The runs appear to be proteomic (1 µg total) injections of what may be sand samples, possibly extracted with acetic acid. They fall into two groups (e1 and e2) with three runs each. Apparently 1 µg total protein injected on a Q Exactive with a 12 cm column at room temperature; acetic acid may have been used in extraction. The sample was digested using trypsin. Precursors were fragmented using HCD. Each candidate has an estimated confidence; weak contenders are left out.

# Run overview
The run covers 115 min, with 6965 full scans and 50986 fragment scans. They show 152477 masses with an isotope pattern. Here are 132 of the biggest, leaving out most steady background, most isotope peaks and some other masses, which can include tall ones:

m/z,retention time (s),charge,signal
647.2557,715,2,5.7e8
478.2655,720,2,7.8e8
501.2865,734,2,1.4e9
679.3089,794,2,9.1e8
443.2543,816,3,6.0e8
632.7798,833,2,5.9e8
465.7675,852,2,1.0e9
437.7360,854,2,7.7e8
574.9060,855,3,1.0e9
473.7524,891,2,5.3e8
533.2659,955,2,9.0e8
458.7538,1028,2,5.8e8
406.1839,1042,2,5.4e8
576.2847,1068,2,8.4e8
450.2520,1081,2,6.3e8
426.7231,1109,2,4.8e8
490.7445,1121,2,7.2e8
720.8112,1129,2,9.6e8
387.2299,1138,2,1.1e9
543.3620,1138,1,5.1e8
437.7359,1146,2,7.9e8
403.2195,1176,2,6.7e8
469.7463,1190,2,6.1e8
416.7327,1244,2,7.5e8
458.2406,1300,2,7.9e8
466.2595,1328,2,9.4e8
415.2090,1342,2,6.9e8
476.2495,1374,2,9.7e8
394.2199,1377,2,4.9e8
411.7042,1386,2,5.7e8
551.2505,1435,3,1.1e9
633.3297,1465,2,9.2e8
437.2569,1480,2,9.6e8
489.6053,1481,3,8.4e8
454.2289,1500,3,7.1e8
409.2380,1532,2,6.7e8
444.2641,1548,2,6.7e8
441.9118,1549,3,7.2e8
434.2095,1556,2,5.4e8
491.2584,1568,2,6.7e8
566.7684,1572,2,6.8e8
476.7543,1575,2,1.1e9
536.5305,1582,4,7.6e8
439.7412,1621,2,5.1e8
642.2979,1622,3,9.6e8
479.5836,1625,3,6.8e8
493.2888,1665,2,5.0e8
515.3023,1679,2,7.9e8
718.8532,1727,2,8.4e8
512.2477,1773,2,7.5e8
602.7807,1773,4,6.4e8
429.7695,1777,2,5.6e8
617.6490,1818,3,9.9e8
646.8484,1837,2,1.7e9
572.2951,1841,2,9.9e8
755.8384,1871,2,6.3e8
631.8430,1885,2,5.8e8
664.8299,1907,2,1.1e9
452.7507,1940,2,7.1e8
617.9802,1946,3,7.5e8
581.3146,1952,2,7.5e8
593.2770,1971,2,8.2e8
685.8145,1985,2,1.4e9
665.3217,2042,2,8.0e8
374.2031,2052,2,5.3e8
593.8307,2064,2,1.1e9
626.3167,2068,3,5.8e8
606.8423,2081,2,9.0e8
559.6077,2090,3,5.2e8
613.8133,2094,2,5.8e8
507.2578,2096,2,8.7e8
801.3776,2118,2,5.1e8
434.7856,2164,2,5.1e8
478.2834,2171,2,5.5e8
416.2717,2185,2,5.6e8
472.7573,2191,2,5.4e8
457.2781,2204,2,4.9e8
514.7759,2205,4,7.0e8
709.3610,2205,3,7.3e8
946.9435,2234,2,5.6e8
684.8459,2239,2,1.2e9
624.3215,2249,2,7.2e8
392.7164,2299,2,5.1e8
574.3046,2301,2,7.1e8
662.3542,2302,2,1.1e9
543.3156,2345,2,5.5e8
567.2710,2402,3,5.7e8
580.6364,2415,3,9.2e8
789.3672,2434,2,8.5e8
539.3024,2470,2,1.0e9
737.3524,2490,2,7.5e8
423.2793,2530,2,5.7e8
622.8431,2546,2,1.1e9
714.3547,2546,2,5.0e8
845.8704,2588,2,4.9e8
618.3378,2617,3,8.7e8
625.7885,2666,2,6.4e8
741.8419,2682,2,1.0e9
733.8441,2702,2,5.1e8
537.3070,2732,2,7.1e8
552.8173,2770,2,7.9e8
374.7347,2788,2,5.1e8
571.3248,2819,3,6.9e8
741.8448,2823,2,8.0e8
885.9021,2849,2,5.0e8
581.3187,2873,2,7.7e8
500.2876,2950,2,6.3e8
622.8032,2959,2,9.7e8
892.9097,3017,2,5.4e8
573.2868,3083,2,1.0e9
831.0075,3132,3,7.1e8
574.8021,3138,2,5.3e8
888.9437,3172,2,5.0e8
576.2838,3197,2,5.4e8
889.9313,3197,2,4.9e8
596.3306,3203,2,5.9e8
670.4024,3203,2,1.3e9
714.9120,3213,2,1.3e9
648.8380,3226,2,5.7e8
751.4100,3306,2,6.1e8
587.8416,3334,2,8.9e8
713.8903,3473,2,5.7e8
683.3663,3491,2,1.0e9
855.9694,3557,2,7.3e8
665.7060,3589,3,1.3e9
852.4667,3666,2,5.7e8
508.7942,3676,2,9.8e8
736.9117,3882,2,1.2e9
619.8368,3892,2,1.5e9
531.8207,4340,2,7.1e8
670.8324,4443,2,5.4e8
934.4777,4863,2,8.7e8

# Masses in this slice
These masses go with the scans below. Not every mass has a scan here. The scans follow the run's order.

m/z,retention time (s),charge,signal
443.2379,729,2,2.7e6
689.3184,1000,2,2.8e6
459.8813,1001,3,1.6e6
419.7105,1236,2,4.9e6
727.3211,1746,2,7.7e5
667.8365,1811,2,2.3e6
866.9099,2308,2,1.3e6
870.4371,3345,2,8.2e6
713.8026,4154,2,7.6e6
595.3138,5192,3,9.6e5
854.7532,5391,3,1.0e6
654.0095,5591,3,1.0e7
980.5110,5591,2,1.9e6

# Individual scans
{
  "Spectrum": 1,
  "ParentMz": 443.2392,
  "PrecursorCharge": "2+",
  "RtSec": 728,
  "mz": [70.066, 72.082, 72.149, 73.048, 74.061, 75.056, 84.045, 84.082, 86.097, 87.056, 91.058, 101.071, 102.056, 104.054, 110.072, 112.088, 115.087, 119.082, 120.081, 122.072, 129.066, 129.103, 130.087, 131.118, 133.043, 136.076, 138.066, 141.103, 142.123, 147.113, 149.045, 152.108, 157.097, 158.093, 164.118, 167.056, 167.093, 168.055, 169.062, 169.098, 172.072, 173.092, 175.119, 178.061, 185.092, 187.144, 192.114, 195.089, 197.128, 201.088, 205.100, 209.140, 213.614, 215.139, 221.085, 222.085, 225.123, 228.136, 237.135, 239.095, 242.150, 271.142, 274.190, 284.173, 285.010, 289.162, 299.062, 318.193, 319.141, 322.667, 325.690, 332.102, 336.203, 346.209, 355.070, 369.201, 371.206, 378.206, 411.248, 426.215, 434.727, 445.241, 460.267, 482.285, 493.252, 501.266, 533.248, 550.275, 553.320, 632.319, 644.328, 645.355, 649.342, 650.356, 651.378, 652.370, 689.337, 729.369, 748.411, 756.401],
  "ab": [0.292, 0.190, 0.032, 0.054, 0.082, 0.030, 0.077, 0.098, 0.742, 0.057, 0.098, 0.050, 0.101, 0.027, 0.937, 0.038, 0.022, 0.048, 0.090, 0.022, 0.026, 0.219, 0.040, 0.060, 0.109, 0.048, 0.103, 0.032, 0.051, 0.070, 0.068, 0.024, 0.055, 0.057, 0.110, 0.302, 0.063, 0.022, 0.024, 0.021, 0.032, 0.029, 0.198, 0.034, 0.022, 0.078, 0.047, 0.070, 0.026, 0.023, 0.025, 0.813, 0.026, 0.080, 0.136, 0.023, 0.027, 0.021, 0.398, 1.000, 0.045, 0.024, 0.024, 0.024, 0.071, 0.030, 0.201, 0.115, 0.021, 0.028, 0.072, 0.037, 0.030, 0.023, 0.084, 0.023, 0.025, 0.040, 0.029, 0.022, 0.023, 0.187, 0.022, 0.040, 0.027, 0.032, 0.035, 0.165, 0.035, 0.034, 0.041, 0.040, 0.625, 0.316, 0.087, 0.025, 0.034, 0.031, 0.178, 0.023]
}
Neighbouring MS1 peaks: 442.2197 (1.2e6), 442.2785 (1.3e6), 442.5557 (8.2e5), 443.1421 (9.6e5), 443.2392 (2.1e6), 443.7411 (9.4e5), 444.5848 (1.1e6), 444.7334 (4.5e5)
Assignments: 175.119 y1, 493.252 y5, 550.275 y6, 649.342 y7, 748.411 y8, 237.135 b2, 336.203 b3, 158.093 y1-NH3, 533.248 y6-NH3, 632.319 y7-NH3, 318.193 b3-H2O, 209.140 a2, 434.727 prec-NH3 2+, 172.072 internal GGG, 271.142 internal VGGG, 319.141 internal GGGF, 72.082 imm V, 110.072 imm H, 112.088 imm R-NH3, 120.081 imm F
Best match: HVVGGGFGR
Match probability: 99%
Alternative assignments: n/a

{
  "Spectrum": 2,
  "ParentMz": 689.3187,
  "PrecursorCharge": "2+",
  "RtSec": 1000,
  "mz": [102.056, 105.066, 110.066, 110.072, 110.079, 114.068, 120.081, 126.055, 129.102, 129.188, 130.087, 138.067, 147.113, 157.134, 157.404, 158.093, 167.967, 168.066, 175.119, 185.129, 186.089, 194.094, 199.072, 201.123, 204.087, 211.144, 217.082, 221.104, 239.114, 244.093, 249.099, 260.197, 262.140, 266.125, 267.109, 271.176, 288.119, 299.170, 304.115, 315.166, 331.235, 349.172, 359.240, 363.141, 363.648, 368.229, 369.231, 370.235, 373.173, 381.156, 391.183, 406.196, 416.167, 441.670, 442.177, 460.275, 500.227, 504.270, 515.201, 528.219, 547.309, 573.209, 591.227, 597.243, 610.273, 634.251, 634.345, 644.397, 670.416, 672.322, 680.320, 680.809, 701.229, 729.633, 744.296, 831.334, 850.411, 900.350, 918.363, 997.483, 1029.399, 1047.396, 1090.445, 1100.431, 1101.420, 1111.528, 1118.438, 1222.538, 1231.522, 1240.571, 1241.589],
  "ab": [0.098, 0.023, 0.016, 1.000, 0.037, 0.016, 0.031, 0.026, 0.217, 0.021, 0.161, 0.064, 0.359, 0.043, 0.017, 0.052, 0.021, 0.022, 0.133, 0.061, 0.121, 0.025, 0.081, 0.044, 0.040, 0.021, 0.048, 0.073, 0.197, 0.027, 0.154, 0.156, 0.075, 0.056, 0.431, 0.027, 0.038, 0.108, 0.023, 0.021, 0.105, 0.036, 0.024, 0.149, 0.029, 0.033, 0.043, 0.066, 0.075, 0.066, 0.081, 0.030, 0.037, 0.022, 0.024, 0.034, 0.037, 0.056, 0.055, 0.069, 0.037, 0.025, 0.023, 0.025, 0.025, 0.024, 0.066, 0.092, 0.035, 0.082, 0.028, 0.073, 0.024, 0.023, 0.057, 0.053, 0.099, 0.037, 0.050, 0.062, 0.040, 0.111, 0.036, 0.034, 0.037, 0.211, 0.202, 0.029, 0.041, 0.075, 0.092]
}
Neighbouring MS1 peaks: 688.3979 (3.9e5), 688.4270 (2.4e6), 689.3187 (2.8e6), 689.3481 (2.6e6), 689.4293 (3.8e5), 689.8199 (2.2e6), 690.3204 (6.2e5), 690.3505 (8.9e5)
Assignments: 147.113 y1, 260.197 y2, 331.235 y3, 460.275 y4, 547.309 y5, 634.345 y6, 850.411 y8, 997.483 y9, 1111.528 y10, 1240.571 y11, 267.109 b2, 381.156 b3, 528.219 b4, 744.296 b6, 831.334 b7, 416.167 b7 2+, 918.363 b8, 1047.396 b9, 1118.438 b10, 1231.522 b11, 129.102 y1-H2O, 130.087 y1-NH3, 249.099 b2-H2O, 363.141 b3-H2O, 597.243 b5-H2O, 363.648 b6-H2O 2+, 900.350 b8-H2O, 1029.399 b9-H2O, 515.201 b9-H2O 2+, 1100.431 b10-H2O, 1101.420 b10-NH3, 239.114 a2, 500.227 a4, 1090.445 a10, 680.320 prec-H2O 2+, 680.809 prec-NH3 2+, 157.134 internal AI-CO, 185.129 internal AI, 199.072 internal SE-H2O, 217.082 internal SE, 244.093 internal EN, 288.119 internal SEA, 304.115 internal SES, 102.056 imm E, 110.072 imm H, 120.081 imm F
Best match: HENFSESSEAIK
Match probability: 99%
Alternative assignments: n/a

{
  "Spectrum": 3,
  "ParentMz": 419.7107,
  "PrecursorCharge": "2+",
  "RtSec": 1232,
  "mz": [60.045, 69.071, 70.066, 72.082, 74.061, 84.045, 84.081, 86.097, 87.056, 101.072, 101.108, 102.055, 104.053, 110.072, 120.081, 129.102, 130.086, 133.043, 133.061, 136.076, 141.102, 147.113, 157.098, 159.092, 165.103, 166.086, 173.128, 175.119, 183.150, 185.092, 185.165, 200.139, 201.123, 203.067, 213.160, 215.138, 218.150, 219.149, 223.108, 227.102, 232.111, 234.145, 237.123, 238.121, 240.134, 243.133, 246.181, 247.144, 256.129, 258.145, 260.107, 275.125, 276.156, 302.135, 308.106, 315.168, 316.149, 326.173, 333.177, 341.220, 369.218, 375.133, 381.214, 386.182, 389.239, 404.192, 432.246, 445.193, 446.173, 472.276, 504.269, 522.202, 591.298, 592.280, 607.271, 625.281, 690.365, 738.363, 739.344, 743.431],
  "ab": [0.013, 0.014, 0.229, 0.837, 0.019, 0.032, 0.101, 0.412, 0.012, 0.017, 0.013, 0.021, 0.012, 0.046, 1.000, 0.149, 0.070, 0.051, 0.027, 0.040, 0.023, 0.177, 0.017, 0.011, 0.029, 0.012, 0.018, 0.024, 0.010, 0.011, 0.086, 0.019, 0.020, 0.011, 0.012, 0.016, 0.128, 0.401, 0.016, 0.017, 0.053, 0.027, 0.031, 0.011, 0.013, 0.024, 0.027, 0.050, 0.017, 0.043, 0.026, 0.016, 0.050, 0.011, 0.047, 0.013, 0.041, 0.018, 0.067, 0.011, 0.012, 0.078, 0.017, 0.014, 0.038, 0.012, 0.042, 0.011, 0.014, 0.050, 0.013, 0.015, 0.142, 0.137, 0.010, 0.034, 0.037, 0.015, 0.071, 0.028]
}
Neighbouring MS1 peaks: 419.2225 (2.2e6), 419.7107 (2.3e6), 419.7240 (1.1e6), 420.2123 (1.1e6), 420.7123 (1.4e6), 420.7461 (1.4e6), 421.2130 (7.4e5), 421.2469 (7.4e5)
Assignments: 147.113 y1, 218.150 y2, 333.177 y3, 432.246 y4, 592.280 y5, 739.344 y6, 247.144 b2, 129.102 y1-H2O, 130.086 y1-NH3, 200.139 y2-H2O, 201.123 y2-NH3, 315.168 y3-H2O, 316.149 y3-NH3, 219.149 a2, 232.111 internal C(cam)V-CO, 260.107 internal C(cam)V, 308.106 internal FC(cam), 375.133 internal C(cam)VD, 446.173 internal C(cam)VDA, 522.202 internal FC(cam)VD, 72.082 imm V, 84.081 imm K-NH3, 101.108 imm K, 120.081 imm F, 133.043 imm C(cam)
Best match: VFC(cam)VDAK
Match probability: 99%
Alternative assignments: n/a

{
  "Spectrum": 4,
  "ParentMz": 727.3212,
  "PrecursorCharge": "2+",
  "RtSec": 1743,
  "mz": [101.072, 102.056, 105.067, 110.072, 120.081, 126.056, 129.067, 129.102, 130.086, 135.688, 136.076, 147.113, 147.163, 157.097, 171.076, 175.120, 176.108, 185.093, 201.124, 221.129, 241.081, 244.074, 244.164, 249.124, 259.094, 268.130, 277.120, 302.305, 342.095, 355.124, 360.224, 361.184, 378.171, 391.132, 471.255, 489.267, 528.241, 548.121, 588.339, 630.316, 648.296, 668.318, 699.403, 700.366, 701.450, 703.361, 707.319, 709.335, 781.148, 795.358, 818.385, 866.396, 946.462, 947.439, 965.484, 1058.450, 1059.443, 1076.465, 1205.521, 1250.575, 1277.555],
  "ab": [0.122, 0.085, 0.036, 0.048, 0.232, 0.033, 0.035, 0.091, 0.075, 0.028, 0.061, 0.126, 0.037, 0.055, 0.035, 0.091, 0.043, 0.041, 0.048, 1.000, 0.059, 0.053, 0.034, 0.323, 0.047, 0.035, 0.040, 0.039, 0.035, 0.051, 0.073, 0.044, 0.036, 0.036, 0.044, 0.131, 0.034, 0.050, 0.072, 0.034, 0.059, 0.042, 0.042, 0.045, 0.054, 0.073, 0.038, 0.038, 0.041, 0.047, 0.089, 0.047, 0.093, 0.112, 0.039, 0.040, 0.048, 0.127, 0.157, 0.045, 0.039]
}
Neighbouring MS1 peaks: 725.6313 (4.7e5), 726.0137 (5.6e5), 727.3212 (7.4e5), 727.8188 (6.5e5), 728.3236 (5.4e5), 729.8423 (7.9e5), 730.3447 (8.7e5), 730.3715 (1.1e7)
Assignments: 147.113 y1, 360.224 y3, 489.267 y4, 588.339 y5, 703.361 y6, 818.385 y7, 947.439 y8, 1076.465 y9, 1205.521 y10, 249.124 b2, 378.171 b3, 129.102 y1-H2O, 130.086 y1-NH3, 471.255 y4-H2O, 1058.450 y9-H2O, 1059.443 y9-NH3, 221.129 a2, 241.081 internal EE-H2O, 259.094 internal EE, 277.120 internal FE, 102.056 imm E, 120.081 imm F
Best match: TFEEEDDVENVK
Match probability: 99%
Alternative assignments: n/a

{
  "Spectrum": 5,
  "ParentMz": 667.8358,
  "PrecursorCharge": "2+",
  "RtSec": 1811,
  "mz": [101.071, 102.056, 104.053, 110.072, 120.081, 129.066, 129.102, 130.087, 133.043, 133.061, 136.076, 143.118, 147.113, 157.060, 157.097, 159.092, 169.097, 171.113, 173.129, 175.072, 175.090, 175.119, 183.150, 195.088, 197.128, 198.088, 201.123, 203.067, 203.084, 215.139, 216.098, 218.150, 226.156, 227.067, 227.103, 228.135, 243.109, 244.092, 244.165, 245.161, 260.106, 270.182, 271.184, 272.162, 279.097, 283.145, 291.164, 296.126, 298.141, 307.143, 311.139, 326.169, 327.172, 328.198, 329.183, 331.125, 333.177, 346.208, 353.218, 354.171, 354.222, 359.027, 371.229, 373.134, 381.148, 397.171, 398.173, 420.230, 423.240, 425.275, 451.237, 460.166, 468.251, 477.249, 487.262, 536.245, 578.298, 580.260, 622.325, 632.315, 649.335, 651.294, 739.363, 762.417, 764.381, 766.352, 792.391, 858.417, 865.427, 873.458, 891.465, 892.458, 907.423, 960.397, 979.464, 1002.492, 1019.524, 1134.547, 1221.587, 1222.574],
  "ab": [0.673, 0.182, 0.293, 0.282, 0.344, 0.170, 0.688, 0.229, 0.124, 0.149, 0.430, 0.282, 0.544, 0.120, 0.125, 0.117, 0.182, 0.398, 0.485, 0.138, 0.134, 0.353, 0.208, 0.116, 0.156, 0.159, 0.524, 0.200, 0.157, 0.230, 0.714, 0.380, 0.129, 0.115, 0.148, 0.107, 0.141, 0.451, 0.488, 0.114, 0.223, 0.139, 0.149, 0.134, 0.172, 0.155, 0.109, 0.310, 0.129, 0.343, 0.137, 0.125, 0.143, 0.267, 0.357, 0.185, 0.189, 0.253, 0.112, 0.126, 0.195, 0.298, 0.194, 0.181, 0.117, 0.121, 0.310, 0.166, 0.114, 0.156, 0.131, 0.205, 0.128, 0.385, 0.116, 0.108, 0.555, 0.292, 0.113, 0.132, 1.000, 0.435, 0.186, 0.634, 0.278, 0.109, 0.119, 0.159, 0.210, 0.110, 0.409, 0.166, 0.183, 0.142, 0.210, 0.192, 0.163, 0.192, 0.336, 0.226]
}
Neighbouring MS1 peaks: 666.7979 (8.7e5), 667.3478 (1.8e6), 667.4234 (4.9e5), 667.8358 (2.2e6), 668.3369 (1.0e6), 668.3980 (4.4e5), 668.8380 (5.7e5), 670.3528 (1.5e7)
Assignments: 147.113 y1, 218.150 y2, 346.208 y3, 477.249 y4, 578.298 y5, 649.335 y6, 762.417 y7, 891.465 y8, 1019.524 y9, 1134.547 y10, 1221.587 y11, 201.123 b2, 858.417 b8, 129.102 y1-H2O, 130.087 y1-NH3, 328.198 y3-H2O, 329.183 y3-NH3, 632.315 y6-NH3, 873.458 y8-H2O, 1002.492 y9-NH3, 298.141 b3-H2O, 739.363 b7-H2O, 173.129 a2, 331.125 internal SDQ, 373.134 internal DQE, 460.166 internal SDQE, 101.071 imm Q, 102.056 imm E, 104.053 imm M
Best match: LSDQELATMQAK
Match probability: 99%
Alternative assignments: n/a

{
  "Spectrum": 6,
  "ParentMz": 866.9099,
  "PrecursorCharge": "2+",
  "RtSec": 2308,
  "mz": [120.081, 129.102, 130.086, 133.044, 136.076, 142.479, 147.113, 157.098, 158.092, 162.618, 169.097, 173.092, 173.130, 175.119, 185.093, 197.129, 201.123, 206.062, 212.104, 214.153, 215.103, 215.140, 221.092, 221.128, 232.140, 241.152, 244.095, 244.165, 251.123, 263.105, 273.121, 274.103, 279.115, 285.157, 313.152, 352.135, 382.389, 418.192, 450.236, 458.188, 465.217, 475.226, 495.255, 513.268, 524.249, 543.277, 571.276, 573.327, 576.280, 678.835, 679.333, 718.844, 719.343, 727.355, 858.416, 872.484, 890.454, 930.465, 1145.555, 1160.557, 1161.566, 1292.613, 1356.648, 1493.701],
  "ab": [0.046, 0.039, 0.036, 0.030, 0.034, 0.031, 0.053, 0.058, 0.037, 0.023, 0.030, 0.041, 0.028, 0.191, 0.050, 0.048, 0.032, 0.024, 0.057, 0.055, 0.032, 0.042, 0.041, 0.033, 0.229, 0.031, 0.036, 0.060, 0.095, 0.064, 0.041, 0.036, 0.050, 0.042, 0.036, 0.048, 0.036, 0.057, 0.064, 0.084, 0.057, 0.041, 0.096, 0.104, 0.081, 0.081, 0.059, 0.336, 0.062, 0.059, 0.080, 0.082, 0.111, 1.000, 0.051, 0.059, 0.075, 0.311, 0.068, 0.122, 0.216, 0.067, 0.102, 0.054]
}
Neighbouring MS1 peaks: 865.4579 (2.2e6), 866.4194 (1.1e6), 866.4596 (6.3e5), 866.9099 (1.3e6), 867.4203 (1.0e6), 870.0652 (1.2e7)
Assignments: 175.119 y1, 232.140 y2, 475.226 y5, 930.465 y10, 1145.555 y12, 1356.648 y14, 678.835 y14 2+, 727.355 y15 2+, 279.115 b2, 158.092 y1-NH3, 718.844 y15-NH3 2+, 251.123 a2, 173.092 internal TA, 173.130 internal SL-CO, 197.129 internal LT-H2O, 201.123 internal SL, 212.104 internal PN, 215.140 internal LT, 244.095 internal AGD, 313.152 internal PNT, 524.249 internal PPNTN, 120.081 imm F, 679.333 y14 2+ M+1, 719.343 y15-NH3 2+ M+1
Best match: MFPPNTNPGSLTAGDGR isolated at M+1
Match probability: 99%
Alternative assignments: n/a

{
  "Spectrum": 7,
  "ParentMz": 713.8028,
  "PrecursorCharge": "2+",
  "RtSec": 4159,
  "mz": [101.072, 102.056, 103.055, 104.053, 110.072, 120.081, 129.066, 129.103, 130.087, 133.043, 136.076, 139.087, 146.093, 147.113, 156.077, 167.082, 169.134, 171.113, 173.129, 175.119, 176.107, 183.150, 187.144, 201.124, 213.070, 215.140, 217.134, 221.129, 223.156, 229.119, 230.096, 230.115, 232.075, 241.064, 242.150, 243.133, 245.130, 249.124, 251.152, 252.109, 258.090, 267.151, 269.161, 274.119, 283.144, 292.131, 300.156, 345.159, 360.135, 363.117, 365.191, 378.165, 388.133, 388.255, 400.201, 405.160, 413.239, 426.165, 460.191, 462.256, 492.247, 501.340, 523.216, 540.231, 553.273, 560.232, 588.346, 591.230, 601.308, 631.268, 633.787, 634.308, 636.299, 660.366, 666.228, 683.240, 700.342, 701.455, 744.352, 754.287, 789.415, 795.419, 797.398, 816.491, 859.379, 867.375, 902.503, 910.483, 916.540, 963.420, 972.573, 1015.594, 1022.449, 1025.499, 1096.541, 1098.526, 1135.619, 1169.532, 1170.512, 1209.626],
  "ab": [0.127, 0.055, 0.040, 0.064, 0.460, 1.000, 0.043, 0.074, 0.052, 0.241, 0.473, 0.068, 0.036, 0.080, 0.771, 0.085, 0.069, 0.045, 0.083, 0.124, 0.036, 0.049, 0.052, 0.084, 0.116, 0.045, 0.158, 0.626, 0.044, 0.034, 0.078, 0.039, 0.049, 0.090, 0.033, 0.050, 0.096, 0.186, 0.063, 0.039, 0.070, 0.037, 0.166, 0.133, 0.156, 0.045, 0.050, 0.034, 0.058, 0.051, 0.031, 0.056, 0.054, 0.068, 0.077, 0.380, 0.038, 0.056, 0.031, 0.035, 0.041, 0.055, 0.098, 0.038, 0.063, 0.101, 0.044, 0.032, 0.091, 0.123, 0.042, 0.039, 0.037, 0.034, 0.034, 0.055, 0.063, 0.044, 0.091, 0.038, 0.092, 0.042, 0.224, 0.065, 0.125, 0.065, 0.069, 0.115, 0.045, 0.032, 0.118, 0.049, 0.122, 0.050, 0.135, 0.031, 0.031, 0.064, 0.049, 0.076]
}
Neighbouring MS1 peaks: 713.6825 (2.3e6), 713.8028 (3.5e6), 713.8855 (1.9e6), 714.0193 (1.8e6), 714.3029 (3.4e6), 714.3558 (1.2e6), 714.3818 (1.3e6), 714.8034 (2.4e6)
Assignments: 156.077 y1, 269.161 y2, 400.201 y3, 560.232 y4, 631.268 y5, 744.352 y6, 859.379 y7, 1022.449 y8, 633.787 y10 2+, 258.090 b2, 405.160 b3, 683.240 b5, 867.375 b7, 251.152 y2-H2O, 133.043 a1, 230.096 a2, 201.124 internal DI-CO, 217.134 internal PF-CO, 229.119 internal DI, 232.075 internal AC(cam), 245.130 internal PF, 300.156 internal DIA, 345.159 internal IAC(cam), 363.117 internal AC(cam)M, 426.165 internal FYD, 523.216 internal PFYD, 636.299 internal PFYDI, 104.053 imm M, 110.072 imm H, 120.081 imm F, 136.076 imm Y
Best match: C(cam)PFYDIAC(cam)MLH
Match probability: 99%
Alternative assignments: n/a

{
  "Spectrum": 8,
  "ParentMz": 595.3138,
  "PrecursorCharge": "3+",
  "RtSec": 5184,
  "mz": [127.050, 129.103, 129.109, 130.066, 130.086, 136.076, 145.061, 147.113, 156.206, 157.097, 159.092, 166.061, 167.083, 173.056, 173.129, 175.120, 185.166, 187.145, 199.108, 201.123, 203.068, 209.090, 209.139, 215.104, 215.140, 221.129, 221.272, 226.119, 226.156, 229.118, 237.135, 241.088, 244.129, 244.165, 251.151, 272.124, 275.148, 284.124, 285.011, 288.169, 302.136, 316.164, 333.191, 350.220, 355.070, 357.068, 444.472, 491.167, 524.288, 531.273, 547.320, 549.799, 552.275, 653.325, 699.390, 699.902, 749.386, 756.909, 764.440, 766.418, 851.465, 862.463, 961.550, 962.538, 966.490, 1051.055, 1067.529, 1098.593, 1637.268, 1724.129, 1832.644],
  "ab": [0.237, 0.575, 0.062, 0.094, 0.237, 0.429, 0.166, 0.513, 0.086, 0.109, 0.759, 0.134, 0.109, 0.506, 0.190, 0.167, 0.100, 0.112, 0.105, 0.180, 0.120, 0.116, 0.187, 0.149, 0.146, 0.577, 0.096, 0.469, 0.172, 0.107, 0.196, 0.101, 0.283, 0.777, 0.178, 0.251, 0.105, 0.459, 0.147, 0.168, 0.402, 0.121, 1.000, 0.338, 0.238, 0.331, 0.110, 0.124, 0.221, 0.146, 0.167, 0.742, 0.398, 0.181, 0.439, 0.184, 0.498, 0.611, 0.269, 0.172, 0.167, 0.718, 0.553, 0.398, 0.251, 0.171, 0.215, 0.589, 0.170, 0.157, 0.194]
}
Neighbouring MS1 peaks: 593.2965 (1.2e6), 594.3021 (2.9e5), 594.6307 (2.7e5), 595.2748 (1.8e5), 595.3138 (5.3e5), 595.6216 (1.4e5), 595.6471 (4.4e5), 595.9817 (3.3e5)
Assignments: 147.113 y1, 333.191 y2, 547.320 y4, 749.386 y6, 862.463 y7, 961.550 y8, 1098.593 y9, 549.799 y9 2+, 699.390 y12 2+, 756.909 y13 2+, 173.056 b2, 272.124 b3, 129.103 y1-H2O, 130.086 y1-NH3, 316.164 y2-NH3, 145.061 a2, 244.129 a3, 157.097 internal GV, 173.129 internal LS-CO, 187.145 internal TI-CO, 201.123 internal LS, 203.068 internal DS, 209.139 internal HV-CO, 215.104 internal VD, 215.140 internal TI, 237.135 internal HV, 251.151 internal IH, 284.124 internal VDS-H2O, 302.136 internal VDS, 350.220 internal VIH, 159.092 imm W
Best match: DGVDSVIHVLSDTIWK
Match probability: 99%
Alternative assignments: n/a

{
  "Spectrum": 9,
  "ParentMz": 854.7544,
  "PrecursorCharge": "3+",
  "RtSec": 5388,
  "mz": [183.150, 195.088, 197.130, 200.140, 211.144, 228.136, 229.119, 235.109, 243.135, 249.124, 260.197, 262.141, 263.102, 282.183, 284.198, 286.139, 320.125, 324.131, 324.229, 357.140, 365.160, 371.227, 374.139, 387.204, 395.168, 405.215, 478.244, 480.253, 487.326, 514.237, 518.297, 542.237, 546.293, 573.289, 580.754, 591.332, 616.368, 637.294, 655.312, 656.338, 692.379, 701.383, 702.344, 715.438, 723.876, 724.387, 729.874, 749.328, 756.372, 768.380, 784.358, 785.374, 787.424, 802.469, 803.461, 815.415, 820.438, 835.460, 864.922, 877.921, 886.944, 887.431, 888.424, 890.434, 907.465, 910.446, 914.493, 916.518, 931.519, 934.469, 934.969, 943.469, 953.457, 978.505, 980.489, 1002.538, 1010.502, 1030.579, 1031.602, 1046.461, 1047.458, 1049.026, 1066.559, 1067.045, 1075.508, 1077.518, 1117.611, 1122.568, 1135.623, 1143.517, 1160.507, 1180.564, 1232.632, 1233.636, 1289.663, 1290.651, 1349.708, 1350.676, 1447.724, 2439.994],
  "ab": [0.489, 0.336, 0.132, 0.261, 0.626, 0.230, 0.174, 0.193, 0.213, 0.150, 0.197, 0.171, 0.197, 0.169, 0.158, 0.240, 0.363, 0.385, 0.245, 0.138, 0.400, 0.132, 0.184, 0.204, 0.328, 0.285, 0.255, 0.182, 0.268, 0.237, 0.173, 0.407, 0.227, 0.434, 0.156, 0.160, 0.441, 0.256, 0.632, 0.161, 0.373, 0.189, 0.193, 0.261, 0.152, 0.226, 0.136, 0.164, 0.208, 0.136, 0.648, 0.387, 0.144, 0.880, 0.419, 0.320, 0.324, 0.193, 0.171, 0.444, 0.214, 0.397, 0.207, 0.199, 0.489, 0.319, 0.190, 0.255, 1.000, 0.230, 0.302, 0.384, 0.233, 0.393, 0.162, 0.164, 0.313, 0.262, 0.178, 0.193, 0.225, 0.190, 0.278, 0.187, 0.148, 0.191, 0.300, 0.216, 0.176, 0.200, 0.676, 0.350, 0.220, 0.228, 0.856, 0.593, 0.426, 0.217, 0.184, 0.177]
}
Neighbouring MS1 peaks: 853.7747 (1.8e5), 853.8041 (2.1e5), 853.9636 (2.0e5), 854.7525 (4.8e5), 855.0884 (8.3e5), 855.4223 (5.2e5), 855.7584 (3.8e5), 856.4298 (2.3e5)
Assignments: 260.197 y2, 487.326 y4, 616.368 y5, 715.438 y6, 802.469 y7, 931.519 y8, 1030.579 y9, 1117.611 y10, 1232.632 y11, 1289.663 y12, 195.088 b2, 324.131 b3, 395.168 b4, 542.237 b5, 784.358 b7, 1046.461 b9, 1160.507 b10, 580.754 b10 2+, 637.294 b11 2+, 914.493 y8-NH3, 1143.517 b21-NH3 2+, 756.372 a7, 286.139 internal LGD, 1047.458 b9 M+1, 1233.636 y11 M+1
Best match: GHEAFLEFDNLGDSVESVENLLK
Match probability: 99%
Alternative assignments: n/a

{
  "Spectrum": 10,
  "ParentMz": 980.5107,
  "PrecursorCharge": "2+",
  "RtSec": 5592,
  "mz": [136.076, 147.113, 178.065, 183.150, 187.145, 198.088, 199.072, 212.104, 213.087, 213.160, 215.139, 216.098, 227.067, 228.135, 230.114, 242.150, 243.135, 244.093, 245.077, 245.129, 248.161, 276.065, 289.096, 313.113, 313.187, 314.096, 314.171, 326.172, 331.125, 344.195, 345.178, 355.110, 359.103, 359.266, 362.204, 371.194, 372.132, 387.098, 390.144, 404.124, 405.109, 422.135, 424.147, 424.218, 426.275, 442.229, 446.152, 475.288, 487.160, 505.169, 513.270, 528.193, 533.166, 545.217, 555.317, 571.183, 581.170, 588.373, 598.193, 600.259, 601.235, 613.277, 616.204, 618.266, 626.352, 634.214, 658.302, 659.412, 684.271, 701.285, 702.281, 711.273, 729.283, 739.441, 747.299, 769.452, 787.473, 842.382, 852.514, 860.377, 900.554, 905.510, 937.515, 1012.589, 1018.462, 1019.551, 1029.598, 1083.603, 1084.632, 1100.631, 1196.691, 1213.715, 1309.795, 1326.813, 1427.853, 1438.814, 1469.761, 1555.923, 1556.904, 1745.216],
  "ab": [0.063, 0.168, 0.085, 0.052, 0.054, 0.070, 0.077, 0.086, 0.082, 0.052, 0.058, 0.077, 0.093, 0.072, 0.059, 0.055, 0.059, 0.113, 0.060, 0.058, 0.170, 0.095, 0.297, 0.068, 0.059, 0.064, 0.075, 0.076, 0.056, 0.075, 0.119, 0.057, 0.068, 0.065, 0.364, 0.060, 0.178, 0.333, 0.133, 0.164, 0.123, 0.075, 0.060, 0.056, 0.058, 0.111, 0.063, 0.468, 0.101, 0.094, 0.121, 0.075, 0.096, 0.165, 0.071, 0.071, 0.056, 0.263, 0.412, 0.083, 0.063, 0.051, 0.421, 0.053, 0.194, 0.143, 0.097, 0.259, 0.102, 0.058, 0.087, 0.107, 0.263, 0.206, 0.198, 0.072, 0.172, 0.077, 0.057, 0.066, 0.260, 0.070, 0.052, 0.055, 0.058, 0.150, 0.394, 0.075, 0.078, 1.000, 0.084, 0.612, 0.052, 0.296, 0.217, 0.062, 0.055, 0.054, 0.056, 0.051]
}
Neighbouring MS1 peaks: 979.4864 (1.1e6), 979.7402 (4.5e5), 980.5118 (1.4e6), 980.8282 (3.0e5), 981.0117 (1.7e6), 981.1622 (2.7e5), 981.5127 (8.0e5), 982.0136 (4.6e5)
Assignments: 147.113 y1, 248.161 y2, 362.204 y3, 475.288 y4, 588.373 y5, 659.412 y6, 787.473 y7, 900.554 y8, 1029.598 y9, 1100.631 y10, 1213.715 y11, 1326.813 y12, 1427.853 y13, 1555.923 y14, 245.077 b2, 405.109 b3, 533.166 b4, 634.214 b5, 747.299 b6, 860.377 b7, 344.195 y3-H2O, 345.178 y3-NH3, 769.452 y7-H2O, 1083.603 y10-NH3, 1196.691 y11-NH3, 1309.795 y12-NH3, 227.067 b2-H2O, 387.098 b3-H2O, 616.204 b5-H2O, 729.283 b6-H2O, 842.382 b7-H2O, 505.169 a4, 187.145 internal TL-CO, 198.088 internal NT-H2O, 212.104 internal QT-H2O, 215.139 internal TL, 216.098 internal NT, 228.135 internal LN, 230.114 internal QT, 242.150 internal LQ, 243.135 internal EL, 276.065 internal DC(cam), 289.096 internal C(cam)Q, 313.187 internal LQA, 314.171 internal IAE, 371.194 internal ELQ, 372.132 internal C(cam)QT-H2O, 390.144 internal C(cam)QT, 404.124 internal DC(cam)Q, 426.275 internal LQAL, 442.229 internal AELQ
Best match: EDC(cam)QTLIAELQALLNTK
Match probability: 99%
Alternative assignments: n/a

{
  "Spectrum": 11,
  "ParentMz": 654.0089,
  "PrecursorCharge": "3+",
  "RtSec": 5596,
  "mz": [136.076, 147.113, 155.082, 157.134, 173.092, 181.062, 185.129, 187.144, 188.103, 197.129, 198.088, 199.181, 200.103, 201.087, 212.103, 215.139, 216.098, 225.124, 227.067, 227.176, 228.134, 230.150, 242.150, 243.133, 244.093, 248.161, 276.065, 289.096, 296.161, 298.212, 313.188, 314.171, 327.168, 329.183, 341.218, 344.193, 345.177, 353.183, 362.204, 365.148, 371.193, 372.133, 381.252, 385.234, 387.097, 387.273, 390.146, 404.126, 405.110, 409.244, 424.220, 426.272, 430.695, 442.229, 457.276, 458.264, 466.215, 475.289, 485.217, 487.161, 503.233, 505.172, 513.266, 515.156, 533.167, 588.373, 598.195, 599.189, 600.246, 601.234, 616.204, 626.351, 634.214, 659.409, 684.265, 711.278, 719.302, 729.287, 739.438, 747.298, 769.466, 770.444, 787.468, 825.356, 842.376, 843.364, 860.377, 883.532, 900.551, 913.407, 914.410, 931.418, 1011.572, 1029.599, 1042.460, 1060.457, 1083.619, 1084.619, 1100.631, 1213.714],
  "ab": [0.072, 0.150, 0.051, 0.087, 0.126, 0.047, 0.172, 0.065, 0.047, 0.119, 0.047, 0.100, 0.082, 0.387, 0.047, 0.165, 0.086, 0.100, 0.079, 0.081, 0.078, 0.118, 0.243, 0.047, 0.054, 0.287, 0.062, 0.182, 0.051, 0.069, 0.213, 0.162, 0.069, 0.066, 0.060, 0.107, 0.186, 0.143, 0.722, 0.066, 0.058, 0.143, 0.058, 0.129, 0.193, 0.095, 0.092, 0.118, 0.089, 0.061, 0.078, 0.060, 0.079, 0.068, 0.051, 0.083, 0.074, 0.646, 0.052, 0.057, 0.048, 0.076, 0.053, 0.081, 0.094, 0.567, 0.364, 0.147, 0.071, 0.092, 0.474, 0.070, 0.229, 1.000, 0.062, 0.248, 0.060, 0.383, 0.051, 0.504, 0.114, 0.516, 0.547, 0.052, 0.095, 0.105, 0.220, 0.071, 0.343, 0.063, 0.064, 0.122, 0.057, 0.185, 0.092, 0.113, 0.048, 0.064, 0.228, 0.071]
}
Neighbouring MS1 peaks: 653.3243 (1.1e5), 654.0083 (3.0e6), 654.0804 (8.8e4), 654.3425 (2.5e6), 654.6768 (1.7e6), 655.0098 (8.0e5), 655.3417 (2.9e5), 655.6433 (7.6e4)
Same neutral mass as scan 10, in a different charge state and at about the same time. Recurring here: that scan's y4, y5, y6, y7, y8, y9, y10 and y11.
Assignments: 147.113 y1, 248.161 y2, 362.204 y3, 475.289 y4, 588.373 y5, 659.409 y6, 787.468 y7, 900.551 y8, 1029.599 y9, 1100.631 y10, 1213.714 y11, 405.110 b3, 533.167 b4, 634.214 b5, 747.298 b6, 860.377 b7, 931.418 b8, 1060.457 b9, 230.150 y2-H2O, 344.193 y3-H2O, 345.177 y3-NH3, 173.092 y3-NH3 2+, 457.276 y4-H2O, 458.264 y4-NH3, 769.466 y7-H2O, 770.444 y7-NH3, 385.234 y7-H2O 2+, 883.532 y8-NH3, 227.067 b2-H2O, 387.097 b3-H2O, 515.156 b4-H2O, 616.204 b5-H2O, 729.287 b6-H2O, 842.376 b7-H2O, 843.364 b7-NH3, 913.407 b8-H2O, 1042.460 b9-H2O, 505.172 a4, 719.302 a6, 157.134 internal IA-CO, 185.129 internal IA, 187.144 internal TL-CO, 188.103 internal NT-CO, 197.129 internal TL-H2O, 198.088 internal NT-H2O, 199.181 internal LI-CO, 200.103 internal QA, 201.087 internal AE, 215.139 internal TL, 216.098 internal NT, 225.124 internal EL-H2O, 227.176 internal LI, 228.134 internal LN, 242.150 internal LQ, 243.133 internal EL, 276.065 internal DC(cam), 289.096 internal C(cam)Q, 296.161 internal IAE-H2O, 298.212 internal LIA, 313.188 internal LQA, 314.171 internal IAE, 329.183 internal LNT, 341.218 internal LLN, 353.183 internal ELQ-H2O, 371.193 internal ELQ, 372.133 internal C(cam)QT-H2O, 390.146 internal C(cam)QT, 404.126 internal DC(cam)Q, 426.272 internal LQAL, 442.229 internal AELQ, 914.410 b8-H2O M+1
Best match: EDC(cam)QTLIAELQALLNTK
Match probability: 99%
Alternative assignments: n/a

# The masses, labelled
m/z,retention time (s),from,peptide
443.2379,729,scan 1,HVVGGGFGR
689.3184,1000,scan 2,HENFSESSEAIK
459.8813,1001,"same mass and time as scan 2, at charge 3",HENFSESSEAIK
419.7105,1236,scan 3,VFC(cam)VDAK
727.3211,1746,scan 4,TFEEEDDVENVK
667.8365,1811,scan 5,LSDQELATMQAK
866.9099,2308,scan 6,MFPPNTNPGSLTAGDGR isolated at M+1
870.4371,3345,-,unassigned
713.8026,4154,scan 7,C(cam)PFYDIAC(cam)MLH
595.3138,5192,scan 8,DGVDSVIHVLSDTIWK
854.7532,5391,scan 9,GHEAFLEFDNLGDSVESVENLLK
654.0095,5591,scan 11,EDC(cam)QTLIAELQALLNTK
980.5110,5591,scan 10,EDC(cam)QTLIAELQALLNTK